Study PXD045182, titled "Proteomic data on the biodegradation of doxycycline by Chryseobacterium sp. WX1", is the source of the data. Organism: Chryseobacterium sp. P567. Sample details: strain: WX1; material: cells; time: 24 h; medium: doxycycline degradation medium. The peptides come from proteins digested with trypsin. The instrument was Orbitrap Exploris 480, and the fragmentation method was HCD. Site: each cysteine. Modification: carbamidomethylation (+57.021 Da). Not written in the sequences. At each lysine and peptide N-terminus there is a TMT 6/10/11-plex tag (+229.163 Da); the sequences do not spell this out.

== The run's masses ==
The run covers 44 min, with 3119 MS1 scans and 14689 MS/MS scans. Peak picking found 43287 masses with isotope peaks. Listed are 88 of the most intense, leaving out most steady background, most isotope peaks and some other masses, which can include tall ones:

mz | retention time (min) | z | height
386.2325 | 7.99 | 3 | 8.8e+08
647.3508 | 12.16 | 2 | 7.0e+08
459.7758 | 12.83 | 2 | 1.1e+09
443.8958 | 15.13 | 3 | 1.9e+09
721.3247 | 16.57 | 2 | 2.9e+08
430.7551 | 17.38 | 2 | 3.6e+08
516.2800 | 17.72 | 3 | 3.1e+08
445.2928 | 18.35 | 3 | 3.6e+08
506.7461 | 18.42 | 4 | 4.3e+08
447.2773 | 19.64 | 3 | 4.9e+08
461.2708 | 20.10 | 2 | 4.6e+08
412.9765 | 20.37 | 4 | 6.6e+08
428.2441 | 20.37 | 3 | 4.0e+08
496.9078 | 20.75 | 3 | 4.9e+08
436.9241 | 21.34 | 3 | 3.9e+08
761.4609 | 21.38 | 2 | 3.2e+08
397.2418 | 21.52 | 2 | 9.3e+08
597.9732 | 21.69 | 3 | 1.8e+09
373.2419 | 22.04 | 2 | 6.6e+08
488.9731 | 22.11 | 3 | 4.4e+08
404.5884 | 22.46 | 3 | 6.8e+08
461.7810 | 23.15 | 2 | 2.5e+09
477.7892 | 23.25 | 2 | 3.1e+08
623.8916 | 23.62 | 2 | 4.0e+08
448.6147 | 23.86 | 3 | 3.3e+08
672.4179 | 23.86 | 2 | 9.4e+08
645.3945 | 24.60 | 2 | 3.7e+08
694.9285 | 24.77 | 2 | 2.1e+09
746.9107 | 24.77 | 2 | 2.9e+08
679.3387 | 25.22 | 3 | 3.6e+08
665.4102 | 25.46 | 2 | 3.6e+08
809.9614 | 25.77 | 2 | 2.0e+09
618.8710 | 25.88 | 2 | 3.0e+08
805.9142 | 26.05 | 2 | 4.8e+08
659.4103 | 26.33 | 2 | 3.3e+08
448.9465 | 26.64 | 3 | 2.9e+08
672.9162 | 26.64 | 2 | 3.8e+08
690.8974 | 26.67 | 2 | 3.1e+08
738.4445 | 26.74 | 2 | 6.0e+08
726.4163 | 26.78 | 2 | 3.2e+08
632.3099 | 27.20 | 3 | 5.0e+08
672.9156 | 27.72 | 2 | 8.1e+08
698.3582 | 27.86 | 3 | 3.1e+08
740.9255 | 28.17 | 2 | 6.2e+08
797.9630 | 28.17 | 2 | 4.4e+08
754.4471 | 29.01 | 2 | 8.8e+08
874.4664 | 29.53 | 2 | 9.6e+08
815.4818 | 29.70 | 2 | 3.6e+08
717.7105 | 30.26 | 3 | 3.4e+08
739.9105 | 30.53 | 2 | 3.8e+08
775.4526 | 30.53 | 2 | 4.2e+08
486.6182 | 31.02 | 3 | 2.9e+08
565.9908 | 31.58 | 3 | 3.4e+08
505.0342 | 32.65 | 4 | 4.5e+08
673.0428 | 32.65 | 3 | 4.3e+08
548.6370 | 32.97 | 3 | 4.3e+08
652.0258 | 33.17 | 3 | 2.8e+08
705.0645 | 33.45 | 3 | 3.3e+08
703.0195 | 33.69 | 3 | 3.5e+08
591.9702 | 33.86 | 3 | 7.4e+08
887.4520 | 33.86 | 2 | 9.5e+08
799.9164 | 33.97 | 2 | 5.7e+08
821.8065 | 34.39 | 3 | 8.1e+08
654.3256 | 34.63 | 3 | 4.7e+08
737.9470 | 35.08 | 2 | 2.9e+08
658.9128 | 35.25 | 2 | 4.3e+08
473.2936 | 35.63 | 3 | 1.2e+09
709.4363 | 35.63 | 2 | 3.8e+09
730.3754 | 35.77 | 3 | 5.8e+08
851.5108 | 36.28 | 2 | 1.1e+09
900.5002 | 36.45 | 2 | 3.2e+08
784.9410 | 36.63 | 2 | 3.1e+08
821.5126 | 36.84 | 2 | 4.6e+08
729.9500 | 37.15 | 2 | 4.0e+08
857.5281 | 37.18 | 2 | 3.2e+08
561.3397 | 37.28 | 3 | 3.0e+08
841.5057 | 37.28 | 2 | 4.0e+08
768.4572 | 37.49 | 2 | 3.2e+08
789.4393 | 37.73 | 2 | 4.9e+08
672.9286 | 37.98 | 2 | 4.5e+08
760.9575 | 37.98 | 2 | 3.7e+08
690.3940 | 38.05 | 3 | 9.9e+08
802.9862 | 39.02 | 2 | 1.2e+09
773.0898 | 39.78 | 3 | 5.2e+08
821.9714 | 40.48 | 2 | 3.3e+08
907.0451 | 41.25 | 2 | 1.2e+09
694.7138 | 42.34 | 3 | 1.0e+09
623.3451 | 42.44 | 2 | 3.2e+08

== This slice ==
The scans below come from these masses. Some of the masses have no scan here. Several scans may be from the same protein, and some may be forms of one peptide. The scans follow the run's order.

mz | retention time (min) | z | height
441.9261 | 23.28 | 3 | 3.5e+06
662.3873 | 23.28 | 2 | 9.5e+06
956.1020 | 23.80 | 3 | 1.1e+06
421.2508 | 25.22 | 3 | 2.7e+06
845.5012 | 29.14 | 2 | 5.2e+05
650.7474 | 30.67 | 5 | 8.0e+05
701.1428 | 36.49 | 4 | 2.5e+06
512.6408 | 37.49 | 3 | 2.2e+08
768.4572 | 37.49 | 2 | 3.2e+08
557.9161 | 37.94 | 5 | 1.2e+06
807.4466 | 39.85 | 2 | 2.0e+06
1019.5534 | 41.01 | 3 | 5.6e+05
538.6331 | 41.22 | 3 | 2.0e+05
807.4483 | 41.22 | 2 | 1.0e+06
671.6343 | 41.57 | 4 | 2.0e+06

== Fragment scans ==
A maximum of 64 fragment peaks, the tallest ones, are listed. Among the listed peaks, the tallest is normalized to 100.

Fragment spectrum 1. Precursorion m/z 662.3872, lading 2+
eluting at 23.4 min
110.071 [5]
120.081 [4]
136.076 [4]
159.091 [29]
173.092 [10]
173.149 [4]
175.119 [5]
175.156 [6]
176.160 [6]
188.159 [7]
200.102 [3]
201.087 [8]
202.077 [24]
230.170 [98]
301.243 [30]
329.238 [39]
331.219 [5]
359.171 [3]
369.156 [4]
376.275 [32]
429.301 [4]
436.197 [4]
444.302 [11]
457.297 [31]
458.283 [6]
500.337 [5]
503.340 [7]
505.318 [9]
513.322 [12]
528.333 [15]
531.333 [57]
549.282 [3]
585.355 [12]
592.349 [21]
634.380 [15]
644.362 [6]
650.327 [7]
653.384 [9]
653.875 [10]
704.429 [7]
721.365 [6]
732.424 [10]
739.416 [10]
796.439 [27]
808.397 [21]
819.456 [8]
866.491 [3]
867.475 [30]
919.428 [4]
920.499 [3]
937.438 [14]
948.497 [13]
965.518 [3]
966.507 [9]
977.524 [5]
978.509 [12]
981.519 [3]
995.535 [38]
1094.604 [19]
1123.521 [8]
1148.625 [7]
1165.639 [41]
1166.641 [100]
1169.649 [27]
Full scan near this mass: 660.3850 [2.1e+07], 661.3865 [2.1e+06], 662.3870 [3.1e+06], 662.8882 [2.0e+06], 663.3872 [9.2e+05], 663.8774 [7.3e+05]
Hits:
1. VQAGFSEK: very likely, 95%
Source protein: TonB-dependent receptor (EU348_21910, A0A411DTE8, Chryseobacterium indologenes)
Matched peaks: 376.28 y1+, 505.32 y2+, 592.35 y3+, 739.42 y4+, 796.44 y5+, 867.48 y6+, 995.54 y7+, 329.24 b1+, 457.30 b2+, 528.33 b3+, 585.36 b4+, 732.42 b5+, 819.46 b6+, 948.50 b7+, 977.52 y7-H2O+, 978.51 y7-NH3+, 301.24 a1+, 429.30 a2+, 500.34 a3+, 704.43 a5+, 920.50 a7+, 653.38 p-H2O++, 653.88 p-NH3++, 120.08 immonium F, 230.17 intact tag

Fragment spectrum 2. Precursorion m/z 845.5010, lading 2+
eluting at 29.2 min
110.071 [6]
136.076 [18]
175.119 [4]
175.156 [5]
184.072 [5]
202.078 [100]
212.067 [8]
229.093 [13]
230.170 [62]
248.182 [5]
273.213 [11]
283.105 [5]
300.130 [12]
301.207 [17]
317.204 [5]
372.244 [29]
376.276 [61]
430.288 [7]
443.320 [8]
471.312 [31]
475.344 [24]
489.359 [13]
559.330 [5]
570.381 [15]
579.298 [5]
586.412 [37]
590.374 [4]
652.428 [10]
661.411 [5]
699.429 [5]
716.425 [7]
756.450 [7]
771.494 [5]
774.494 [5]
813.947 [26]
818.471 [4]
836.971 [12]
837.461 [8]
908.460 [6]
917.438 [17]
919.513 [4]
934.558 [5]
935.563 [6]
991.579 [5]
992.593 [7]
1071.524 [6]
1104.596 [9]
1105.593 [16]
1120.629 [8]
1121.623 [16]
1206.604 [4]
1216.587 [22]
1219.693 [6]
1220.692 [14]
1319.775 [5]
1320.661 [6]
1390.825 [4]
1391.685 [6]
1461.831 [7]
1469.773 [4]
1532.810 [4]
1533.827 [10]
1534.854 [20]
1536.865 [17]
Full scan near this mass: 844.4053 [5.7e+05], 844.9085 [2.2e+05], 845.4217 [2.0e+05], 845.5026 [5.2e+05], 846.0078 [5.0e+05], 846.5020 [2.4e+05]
Hits:
1. AAVVQ(+0.98)GYGQPLK: near certain, 99%
Source protein: alcohol dehydrogenase (AOB46_21300, A0A0N0ITZ9, Chryseobacterium indologenes)
Matched peaks: 376.28 y1+, 489.36 y2+, 586.41 y3+, 771.49 y5+, 934.56 y6+, 991.58 y7+, 1120.63 y8+, 1219.69 y9+, 301.21 b1+, 372.24 b2+, 471.31 b3+, 570.38 b4+, 699.43 b5+, 756.45 b6+, 919.51 b7+, 1104.60 b9+, 273.21 a1+, 443.32 a3+, 136.08 immonium Y, 230.17 intact tag, 935.56 y6+ 13C

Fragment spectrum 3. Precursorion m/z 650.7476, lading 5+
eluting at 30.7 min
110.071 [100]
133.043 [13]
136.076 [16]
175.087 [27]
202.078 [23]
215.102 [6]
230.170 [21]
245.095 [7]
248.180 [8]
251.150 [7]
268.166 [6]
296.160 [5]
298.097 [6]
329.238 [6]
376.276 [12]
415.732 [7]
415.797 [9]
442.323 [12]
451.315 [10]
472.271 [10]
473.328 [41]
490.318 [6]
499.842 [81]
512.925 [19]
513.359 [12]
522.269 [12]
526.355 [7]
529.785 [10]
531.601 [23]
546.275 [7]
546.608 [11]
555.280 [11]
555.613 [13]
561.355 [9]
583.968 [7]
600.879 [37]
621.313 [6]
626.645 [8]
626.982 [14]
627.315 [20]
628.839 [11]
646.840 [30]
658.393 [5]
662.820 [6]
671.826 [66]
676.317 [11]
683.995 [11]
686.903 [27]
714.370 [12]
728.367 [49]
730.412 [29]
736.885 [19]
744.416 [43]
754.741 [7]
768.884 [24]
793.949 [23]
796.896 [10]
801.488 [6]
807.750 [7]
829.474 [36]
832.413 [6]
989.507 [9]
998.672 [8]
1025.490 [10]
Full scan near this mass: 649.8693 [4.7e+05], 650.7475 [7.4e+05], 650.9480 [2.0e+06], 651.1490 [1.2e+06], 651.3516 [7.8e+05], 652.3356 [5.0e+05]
Hits:
1. VIACGVCHTDLHAVDGDW(+15.99)PAKPK: very likely, 90%
Source protein: alcohol dehydrogenase (AOB46_21300, A0A0N0ITZ9, Chryseobacterium indologenes)
Matched peaks: 376.28 y1+, 473.33 y2+, 415.80 y3++, 451.32 y4++, 998.67 y5+, 499.84 y5++, 600.88 y6++, 658.39 y7++, 686.90 y8++, 744.42 y9++, 793.95 y10++, 807.75 y17+++, 329.24 b1+, 442.32 b2+, 513.36 b3+, 730.41 b5+, 829.47 b6+, 989.51 b7+, 671.83 b10++, 728.37 b11++, 796.90 b12++, 531.60 b12+++, 832.41 b13++, 555.28 b13+++, 626.65 b15+++, 1025.49 b17++, 684.00 b17+++, 662.82 b10-H2O++, 801.49 a6+, 215.10 internal-VD, 251.15 internal-LH, 298.10 internal-CH, 526.36 internal-PAK, 110.07 immonium H, 133.04 immonium C(cam), 230.17 intact tag, 555.61 b13+++ 13C, 626.98 b15+++ 13C, 627.32 b15+++ 13C2

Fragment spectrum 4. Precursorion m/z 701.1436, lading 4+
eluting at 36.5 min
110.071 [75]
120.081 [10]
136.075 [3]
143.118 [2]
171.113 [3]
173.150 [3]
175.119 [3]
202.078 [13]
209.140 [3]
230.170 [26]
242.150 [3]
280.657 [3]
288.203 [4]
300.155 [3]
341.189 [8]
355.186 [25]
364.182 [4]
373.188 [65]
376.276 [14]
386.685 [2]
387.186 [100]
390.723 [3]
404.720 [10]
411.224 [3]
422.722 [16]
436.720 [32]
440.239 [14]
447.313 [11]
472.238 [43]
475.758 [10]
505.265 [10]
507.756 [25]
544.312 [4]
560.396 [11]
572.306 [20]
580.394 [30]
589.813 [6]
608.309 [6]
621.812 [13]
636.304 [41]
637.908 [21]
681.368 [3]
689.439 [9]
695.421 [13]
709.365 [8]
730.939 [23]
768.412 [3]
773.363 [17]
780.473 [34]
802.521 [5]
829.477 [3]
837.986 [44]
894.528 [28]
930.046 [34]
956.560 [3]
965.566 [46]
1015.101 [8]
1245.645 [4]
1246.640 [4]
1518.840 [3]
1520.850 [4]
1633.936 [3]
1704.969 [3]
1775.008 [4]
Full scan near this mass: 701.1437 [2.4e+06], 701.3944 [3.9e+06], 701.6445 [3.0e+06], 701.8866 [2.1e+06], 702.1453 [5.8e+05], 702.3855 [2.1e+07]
Hits:
1. AM(+15.99)GMHVAAIDVADDKLELAK: near certain, 98%
Source protein: alcohol dehydrogenase (AOB46_21300, A0A0N0ITZ9, Chryseobacterium indologenes)
Matched peaks: 376.28 y1+, 447.31 y2+, 560.40 y3+, 689.44 y4+, 802.52 y5+, 580.39 y6++, 637.91 y7++, 695.42 y8++, 730.94 y9++, 780.47 y10++, 837.99 y11++, 894.53 y12++, 930.05 y13++, 965.57 y14++, 1015.10 y15++, 505.27 b3+, 636.30 b4+, 773.36 b5+, 387.19 b5++, 436.72 b6++, 472.24 b7++, 507.76 b8++, 621.81 b10++, 829.48 y11-NH3++, 956.56 y14-H2O++, 572.31 b4-CH4SO+, 709.37 b5-CH4SO+, 608.31 a4+, 143.12 internal-VA-CO, 171.11 internal-VA, 242.15 internal-VAA, 300.16 internal-AID, 110.07 immonium H, 230.17 intact tag

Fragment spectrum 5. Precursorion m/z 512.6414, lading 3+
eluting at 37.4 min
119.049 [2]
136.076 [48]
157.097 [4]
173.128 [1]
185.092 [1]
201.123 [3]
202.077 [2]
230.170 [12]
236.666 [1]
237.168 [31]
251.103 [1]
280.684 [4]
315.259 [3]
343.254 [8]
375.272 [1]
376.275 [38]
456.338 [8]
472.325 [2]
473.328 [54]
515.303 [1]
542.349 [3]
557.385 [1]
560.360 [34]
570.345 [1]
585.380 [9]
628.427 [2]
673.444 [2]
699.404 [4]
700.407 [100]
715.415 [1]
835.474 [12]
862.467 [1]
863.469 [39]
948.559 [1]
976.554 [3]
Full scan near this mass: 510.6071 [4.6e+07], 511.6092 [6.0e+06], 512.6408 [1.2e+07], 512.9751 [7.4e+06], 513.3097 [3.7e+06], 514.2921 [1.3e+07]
Hits:
1. LLEDYISPK: near certain, 99%
Source protein: Cupin-like domain-containing protein (EU348_19335, A0A411DS56, Chryseobacterium indologenes)
Matched peaks: 376.28 y1+, 473.33 y2+, 237.17 y2++, 560.36 y3+, 280.68 y3++, 673.44 y4+, 343.25 b1+, 456.34 b2+, 585.38 b3+, 700.41 b4+, 863.47 b5+, 976.55 b6+, 542.35 y3-H2O+, 315.26 a1+, 557.39 a3+, 835.47 a5+, 948.56 a6+, 157.10 internal-SP-CO, 173.13 internal-IS-CO, 185.09 internal-SP, 201.12 internal-IS, 136.08 immonium Y, 230.17 intact tag

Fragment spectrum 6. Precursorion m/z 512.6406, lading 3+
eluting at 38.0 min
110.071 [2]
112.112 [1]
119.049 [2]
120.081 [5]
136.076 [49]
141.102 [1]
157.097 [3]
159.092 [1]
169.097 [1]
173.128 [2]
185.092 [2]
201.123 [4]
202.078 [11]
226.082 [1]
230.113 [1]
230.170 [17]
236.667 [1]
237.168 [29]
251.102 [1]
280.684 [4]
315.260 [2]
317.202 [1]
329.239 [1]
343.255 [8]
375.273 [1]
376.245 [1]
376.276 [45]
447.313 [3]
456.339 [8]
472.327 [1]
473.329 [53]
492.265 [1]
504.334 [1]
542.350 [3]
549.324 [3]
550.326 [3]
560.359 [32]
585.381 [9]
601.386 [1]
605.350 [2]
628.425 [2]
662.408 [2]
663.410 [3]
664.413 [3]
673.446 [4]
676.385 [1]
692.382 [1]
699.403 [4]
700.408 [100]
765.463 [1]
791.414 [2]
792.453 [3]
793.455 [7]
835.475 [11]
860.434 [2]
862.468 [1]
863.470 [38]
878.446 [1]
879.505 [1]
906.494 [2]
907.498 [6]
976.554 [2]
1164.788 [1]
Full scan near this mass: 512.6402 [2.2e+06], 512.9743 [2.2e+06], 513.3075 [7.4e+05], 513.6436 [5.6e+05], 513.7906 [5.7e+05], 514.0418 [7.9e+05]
Same precursor as scan 5. Shared peaks include scan 5's b5+, b6+, y1+, y2+, y2++, y3+, y3++ and y4+.
Hits:
1. LLEDYISPK: near certain, 99%
Source protein: Cupin-like domain-containing protein (EU348_19335, A0A411DS56, Chryseobacterium indologenes)
Matched peaks: 376.28 y1+, 473.33 y2+, 237.17 y2++, 560.36 y3+, 280.68 y3++, 673.45 y4+, 343.26 b1+, 456.34 b2+, 585.38 b3+, 700.41 b4+, 863.47 b5+, 976.55 b6+, 542.35 y3-H2O+, 315.26 a1+, 835.48 a5+, 157.10 internal-SP-CO, 173.13 internal-IS-CO, 185.09 internal-SP, 201.12 internal-IS, 136.08 immonium Y, 230.17 intact tag

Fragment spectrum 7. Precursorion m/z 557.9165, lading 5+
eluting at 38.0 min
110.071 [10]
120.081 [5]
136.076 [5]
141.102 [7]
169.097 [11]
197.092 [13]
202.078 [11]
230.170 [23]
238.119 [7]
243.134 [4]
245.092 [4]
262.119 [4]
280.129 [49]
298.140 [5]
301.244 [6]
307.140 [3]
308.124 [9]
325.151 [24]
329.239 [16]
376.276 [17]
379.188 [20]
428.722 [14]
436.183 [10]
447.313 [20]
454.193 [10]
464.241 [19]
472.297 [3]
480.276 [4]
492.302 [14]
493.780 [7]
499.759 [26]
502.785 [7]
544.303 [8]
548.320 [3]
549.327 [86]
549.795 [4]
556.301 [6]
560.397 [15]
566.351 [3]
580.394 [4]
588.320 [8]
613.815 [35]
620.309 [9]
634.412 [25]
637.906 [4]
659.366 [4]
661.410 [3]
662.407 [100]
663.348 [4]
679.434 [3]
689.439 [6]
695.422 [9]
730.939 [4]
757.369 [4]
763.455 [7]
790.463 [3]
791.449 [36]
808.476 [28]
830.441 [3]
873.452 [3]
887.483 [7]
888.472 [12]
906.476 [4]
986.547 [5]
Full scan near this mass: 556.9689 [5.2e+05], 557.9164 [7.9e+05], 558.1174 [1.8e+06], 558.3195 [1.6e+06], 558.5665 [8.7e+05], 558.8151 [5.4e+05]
Compared with scan 4, this peptide measures about 16.00 Da lighter. Shared peaks include scan 4's y1+, y2+, y3+, y4+, y6++, y7++, y8++ and y9++. Shifted by that mass, divided by the ion's charge: scan 4's b4+ to 620.31, b5+ to 757.37, b5++ to 379.19, b6++ to 428.72, b7++ to 464.24.
Hits:
1. AMGMHVAAIDVADDKLELAK: near certain, 99%
Source protein: alcohol dehydrogenase (AOB46_21300, A0A0N0ITZ9, Chryseobacterium indologenes)
Matched peaks: 376.28 y1+, 447.31 y2+, 560.40 y3+, 689.44 y4+, 580.39 y6++, 637.91 y7++, 695.42 y8++, 730.94 y9++, 620.31 b4+, 757.37 b5+, 379.19 b5++, 428.72 b6++, 464.24 b7++, 499.76 b8++, 556.30 b9++, 613.82 b10++, 663.35 b11++, 588.32 internal-DDK, 110.07 immonium H, 230.17 intact tag

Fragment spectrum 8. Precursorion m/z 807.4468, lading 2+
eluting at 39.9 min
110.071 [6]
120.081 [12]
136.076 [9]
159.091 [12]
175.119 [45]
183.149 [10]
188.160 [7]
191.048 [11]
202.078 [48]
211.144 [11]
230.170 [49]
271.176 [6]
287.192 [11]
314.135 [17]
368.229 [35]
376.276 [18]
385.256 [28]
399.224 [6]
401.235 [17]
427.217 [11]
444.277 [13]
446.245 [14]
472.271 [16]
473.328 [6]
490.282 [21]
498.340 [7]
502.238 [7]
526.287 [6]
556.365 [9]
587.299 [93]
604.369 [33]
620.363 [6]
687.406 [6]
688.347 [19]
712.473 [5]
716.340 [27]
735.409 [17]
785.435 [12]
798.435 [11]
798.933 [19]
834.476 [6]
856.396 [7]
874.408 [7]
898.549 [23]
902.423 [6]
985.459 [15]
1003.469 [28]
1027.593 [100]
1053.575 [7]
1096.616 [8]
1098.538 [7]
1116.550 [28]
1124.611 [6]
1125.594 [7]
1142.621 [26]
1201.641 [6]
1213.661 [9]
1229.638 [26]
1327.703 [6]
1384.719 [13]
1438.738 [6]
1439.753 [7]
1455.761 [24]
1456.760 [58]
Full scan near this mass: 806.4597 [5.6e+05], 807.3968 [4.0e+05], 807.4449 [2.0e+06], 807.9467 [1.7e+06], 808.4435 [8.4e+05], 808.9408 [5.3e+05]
Hits:
1. GNAN(+0.98)EWTLLPLR: near certain, 99%
Source protein: GTPase Obg (obg, A0A0N0ZXZ9, Chryseobacterium indologenes)
Matched peaks: 175.12 y1+, 385.26 y3+, 498.34 y4+, 712.47 y6+, 898.55 y7+, 1027.59 y8+, 1142.62 y9+, 1213.66 y10+, 1327.70 y11+, 287.19 b1+, 401.24 b2+, 472.27 b3+, 587.30 b4+, 716.34 b5+, 902.42 b6+, 1003.47 b7+, 1116.55 b8+, 1229.64 b9+, 271.18 y2-NH3+, 368.23 y3-NH3+, 1124.61 y9-H2O+, 1125.59 y9-NH3+, 985.46 b7-H2O+, 1098.54 b8-H2O+, 444.28 a3+, 688.35 a5+, 1201.64 a9+, 798.44 p-H2O++, 798.93 p-NH3++, 183.15 internal-LP-CO, 211.14 internal-LP, 159.09 immonium W, 230.17 intact tag

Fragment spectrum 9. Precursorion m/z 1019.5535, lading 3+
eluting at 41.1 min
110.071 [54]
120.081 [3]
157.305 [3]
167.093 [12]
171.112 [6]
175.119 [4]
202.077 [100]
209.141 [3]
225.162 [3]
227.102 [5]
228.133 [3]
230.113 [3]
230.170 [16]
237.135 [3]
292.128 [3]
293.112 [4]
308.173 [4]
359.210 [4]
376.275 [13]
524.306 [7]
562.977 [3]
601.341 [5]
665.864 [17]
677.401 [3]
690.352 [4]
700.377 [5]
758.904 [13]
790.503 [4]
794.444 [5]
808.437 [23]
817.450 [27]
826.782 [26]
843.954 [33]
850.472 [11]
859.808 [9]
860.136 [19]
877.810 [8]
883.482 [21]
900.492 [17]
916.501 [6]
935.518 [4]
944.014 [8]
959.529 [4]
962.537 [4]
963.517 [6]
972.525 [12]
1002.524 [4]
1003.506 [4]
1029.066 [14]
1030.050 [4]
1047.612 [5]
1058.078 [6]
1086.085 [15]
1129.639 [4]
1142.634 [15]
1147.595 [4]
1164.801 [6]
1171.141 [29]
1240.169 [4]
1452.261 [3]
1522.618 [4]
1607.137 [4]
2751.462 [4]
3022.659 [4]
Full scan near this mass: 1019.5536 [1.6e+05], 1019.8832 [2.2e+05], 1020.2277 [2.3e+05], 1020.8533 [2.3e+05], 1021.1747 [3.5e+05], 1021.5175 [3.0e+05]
Hits:
1. ETETKPGEWVAISGIGGLGHVAVQY: near certain, 99%
Source protein: alcohol dehydrogenase (AOB46_21300, A0A0N0ITZ9, Chryseobacterium indologenes)
Matched peaks: 359.21 b1+, 690.35 b4+, 1047.61 b5+, 524.31 b5++, 601.34 b7++, 665.86 b8++, 758.90 b9++, 808.44 b10++, 843.95 b11++, 900.49 b12++, 944.01 b13++, 972.53 b14++, 1029.07 b15++, 1086.09 b17++, 1142.63 b18++, 1171.14 b19++, 292.13 y2-H2O+, 293.11 y2-NH3+, 963.52 b14-H2O++, 171.11 internal-VA, 209.14 internal-HV-CO, 228.13 internal-VQ, 237.14 internal-HV, 308.17 internal-LGH, 110.07 immonium H, 230.17 intact tag

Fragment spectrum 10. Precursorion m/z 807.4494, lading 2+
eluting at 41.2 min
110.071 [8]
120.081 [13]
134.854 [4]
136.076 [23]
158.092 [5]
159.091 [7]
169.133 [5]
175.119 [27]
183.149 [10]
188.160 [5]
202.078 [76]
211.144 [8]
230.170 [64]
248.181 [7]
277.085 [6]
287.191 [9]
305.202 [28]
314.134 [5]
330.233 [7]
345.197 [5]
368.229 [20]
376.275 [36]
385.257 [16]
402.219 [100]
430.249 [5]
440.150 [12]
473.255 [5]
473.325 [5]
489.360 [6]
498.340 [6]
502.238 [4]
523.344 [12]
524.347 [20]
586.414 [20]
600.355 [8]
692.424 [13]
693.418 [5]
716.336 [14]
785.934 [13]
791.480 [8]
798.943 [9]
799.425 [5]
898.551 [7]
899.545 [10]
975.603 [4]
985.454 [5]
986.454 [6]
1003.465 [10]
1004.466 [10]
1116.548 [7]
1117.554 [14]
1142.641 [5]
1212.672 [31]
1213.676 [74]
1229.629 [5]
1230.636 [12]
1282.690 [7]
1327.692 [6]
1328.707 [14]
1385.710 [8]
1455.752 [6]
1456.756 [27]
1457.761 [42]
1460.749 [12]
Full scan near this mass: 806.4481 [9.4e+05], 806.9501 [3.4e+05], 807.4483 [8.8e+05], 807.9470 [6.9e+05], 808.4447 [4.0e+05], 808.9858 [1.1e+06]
The same precursor as scan 8. A modification may sit on another residue here, which would move the fragments between the two sites. Shared peaks include scan 8's b7+, b8+, b9+, y1+, y3+, y4+, y7+ and y11+.
Hits:
1. GN(+0.98)ANEWTLLPLR: near certain, 99%
Source protein: GTPase Obg (obg, A0A0N0ZXZ9, Chryseobacterium indologenes)
Matched peaks: 175.12 y1+, 385.26 y3+, 498.34 y4+, 898.55 y7+, 1212.67 y10+, 1327.69 y11+, 287.19 b1+, 402.22 b2+, 473.26 b3+, 716.34 b5+, 1003.47 b7+, 1116.55 b8+, 1229.63 b9+, 158.09 y1-NH3+, 368.23 y3-NH3+, 985.45 b7-H2O+, 986.45 b7-NH3+, 798.94 p-NH3++, 159.09 immonium W, 230.17 intact tag, 1004.47 b7+ 13C

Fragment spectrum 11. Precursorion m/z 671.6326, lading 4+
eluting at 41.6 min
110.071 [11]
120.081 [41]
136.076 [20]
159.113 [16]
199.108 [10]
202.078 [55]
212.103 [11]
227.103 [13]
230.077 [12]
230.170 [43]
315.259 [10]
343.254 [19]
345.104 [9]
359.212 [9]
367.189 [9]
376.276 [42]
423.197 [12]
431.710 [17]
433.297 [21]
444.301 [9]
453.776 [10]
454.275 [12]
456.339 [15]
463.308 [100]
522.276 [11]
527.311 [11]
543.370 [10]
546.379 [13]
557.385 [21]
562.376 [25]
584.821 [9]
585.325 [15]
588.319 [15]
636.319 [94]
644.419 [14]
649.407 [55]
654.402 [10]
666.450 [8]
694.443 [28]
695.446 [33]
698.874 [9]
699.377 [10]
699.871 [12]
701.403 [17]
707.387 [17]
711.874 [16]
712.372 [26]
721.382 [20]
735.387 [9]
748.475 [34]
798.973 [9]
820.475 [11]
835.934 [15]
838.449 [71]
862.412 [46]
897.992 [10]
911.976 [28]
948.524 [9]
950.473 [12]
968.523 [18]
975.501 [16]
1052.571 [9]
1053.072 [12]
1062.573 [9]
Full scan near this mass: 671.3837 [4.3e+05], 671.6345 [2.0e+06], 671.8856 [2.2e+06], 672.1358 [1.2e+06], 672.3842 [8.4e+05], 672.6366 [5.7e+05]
Hits:
1. EYNPELLDKDFIVSVSK: near certain, 99%
Source protein: GTPase Obg (obg, A0A0N0ZXZ9, Chryseobacterium indologenes)
Matched peaks: 376.28 y1+, 463.31 y2+, 562.38 y3+, 649.41 y4+, 748.48 y5+, 359.21 b1+, 522.28 b2+, 636.32 b3+, 862.41 b5+, 975.50 b6+, 838.45 b10++, 911.98 b11++, 968.52 b12++, 1052.57 b14-H2O++, 1053.07 b14-NH3++, 199.11 internal-PE-CO, 212.10 internal-NP, 227.10 internal-PE, 588.32 internal-DKD, 701.40 internal-LDKD, 735.39 internal-DKDF, 120.08 immonium F, 136.08 immonium Y, 230.17 intact tag

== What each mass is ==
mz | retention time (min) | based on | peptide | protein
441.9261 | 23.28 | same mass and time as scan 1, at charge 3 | VQAGFSEK | TonB-dependent receptor (A0A411DTE8)
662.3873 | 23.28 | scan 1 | VQAGFSEK | TonB-dependent receptor (A0A411DTE8)
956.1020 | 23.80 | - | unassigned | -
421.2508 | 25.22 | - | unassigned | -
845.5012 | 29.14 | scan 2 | AAVVQ(+0.98)GYGQPLK | alcohol dehydrogenase (A0A0N0ITZ9)
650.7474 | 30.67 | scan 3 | VIACGVCHTDLHAVDGDW(+15.99)PAKPK | alcohol dehydrogenase (A0A0N0ITZ9)
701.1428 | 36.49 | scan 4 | AM(+15.99)GMHVAAIDVADDKLELAK | alcohol dehydrogenase (A0A0N0ITZ9)
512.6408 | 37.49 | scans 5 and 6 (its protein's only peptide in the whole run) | LLEDYISPK | Cupin-like domain-containing protein (A0A411DS56) (rests on one peptide)
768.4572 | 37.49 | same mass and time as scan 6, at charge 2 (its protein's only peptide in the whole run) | LLEDYISPK | Cupin-like domain-containing protein (A0A411DS56) (rests on one peptide)
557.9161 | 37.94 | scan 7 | AMGMHVAAIDVADDKLELAK | alcohol dehydrogenase (A0A0N0ITZ9)
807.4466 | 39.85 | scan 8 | GNAN(+0.98)EWTLLPLR | obg
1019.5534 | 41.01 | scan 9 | ETETKPGEWVAISGIGGLGHVAVQY | alcohol dehydrogenase (A0A0N0ITZ9)
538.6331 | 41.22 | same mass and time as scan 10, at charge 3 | GN(+0.98)ANEWTLLPLR | obg
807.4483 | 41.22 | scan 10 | GN(+0.98)ANEWTLLPLR | obg
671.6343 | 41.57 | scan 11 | EYNPELLDKDFIVSVSK | obg

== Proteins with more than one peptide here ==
- Scans 2, 3, 4, 7 and 9: 4 peptides of alcohol dehydrogenase (AOB46_21300, A0A0N0ITZ9, Chryseobacterium indologenes). These scans cover residues 8-19, 37-59, 163-187 and 190-209 of its 344 residues.
- Scans 8, 10 and 11: 2 peptides of GTPase Obg (obg, A0A0N0ZXZ9, Chryseobacterium indologenes). These scans cover residues 50-61 and 265-281 of its 327 residues.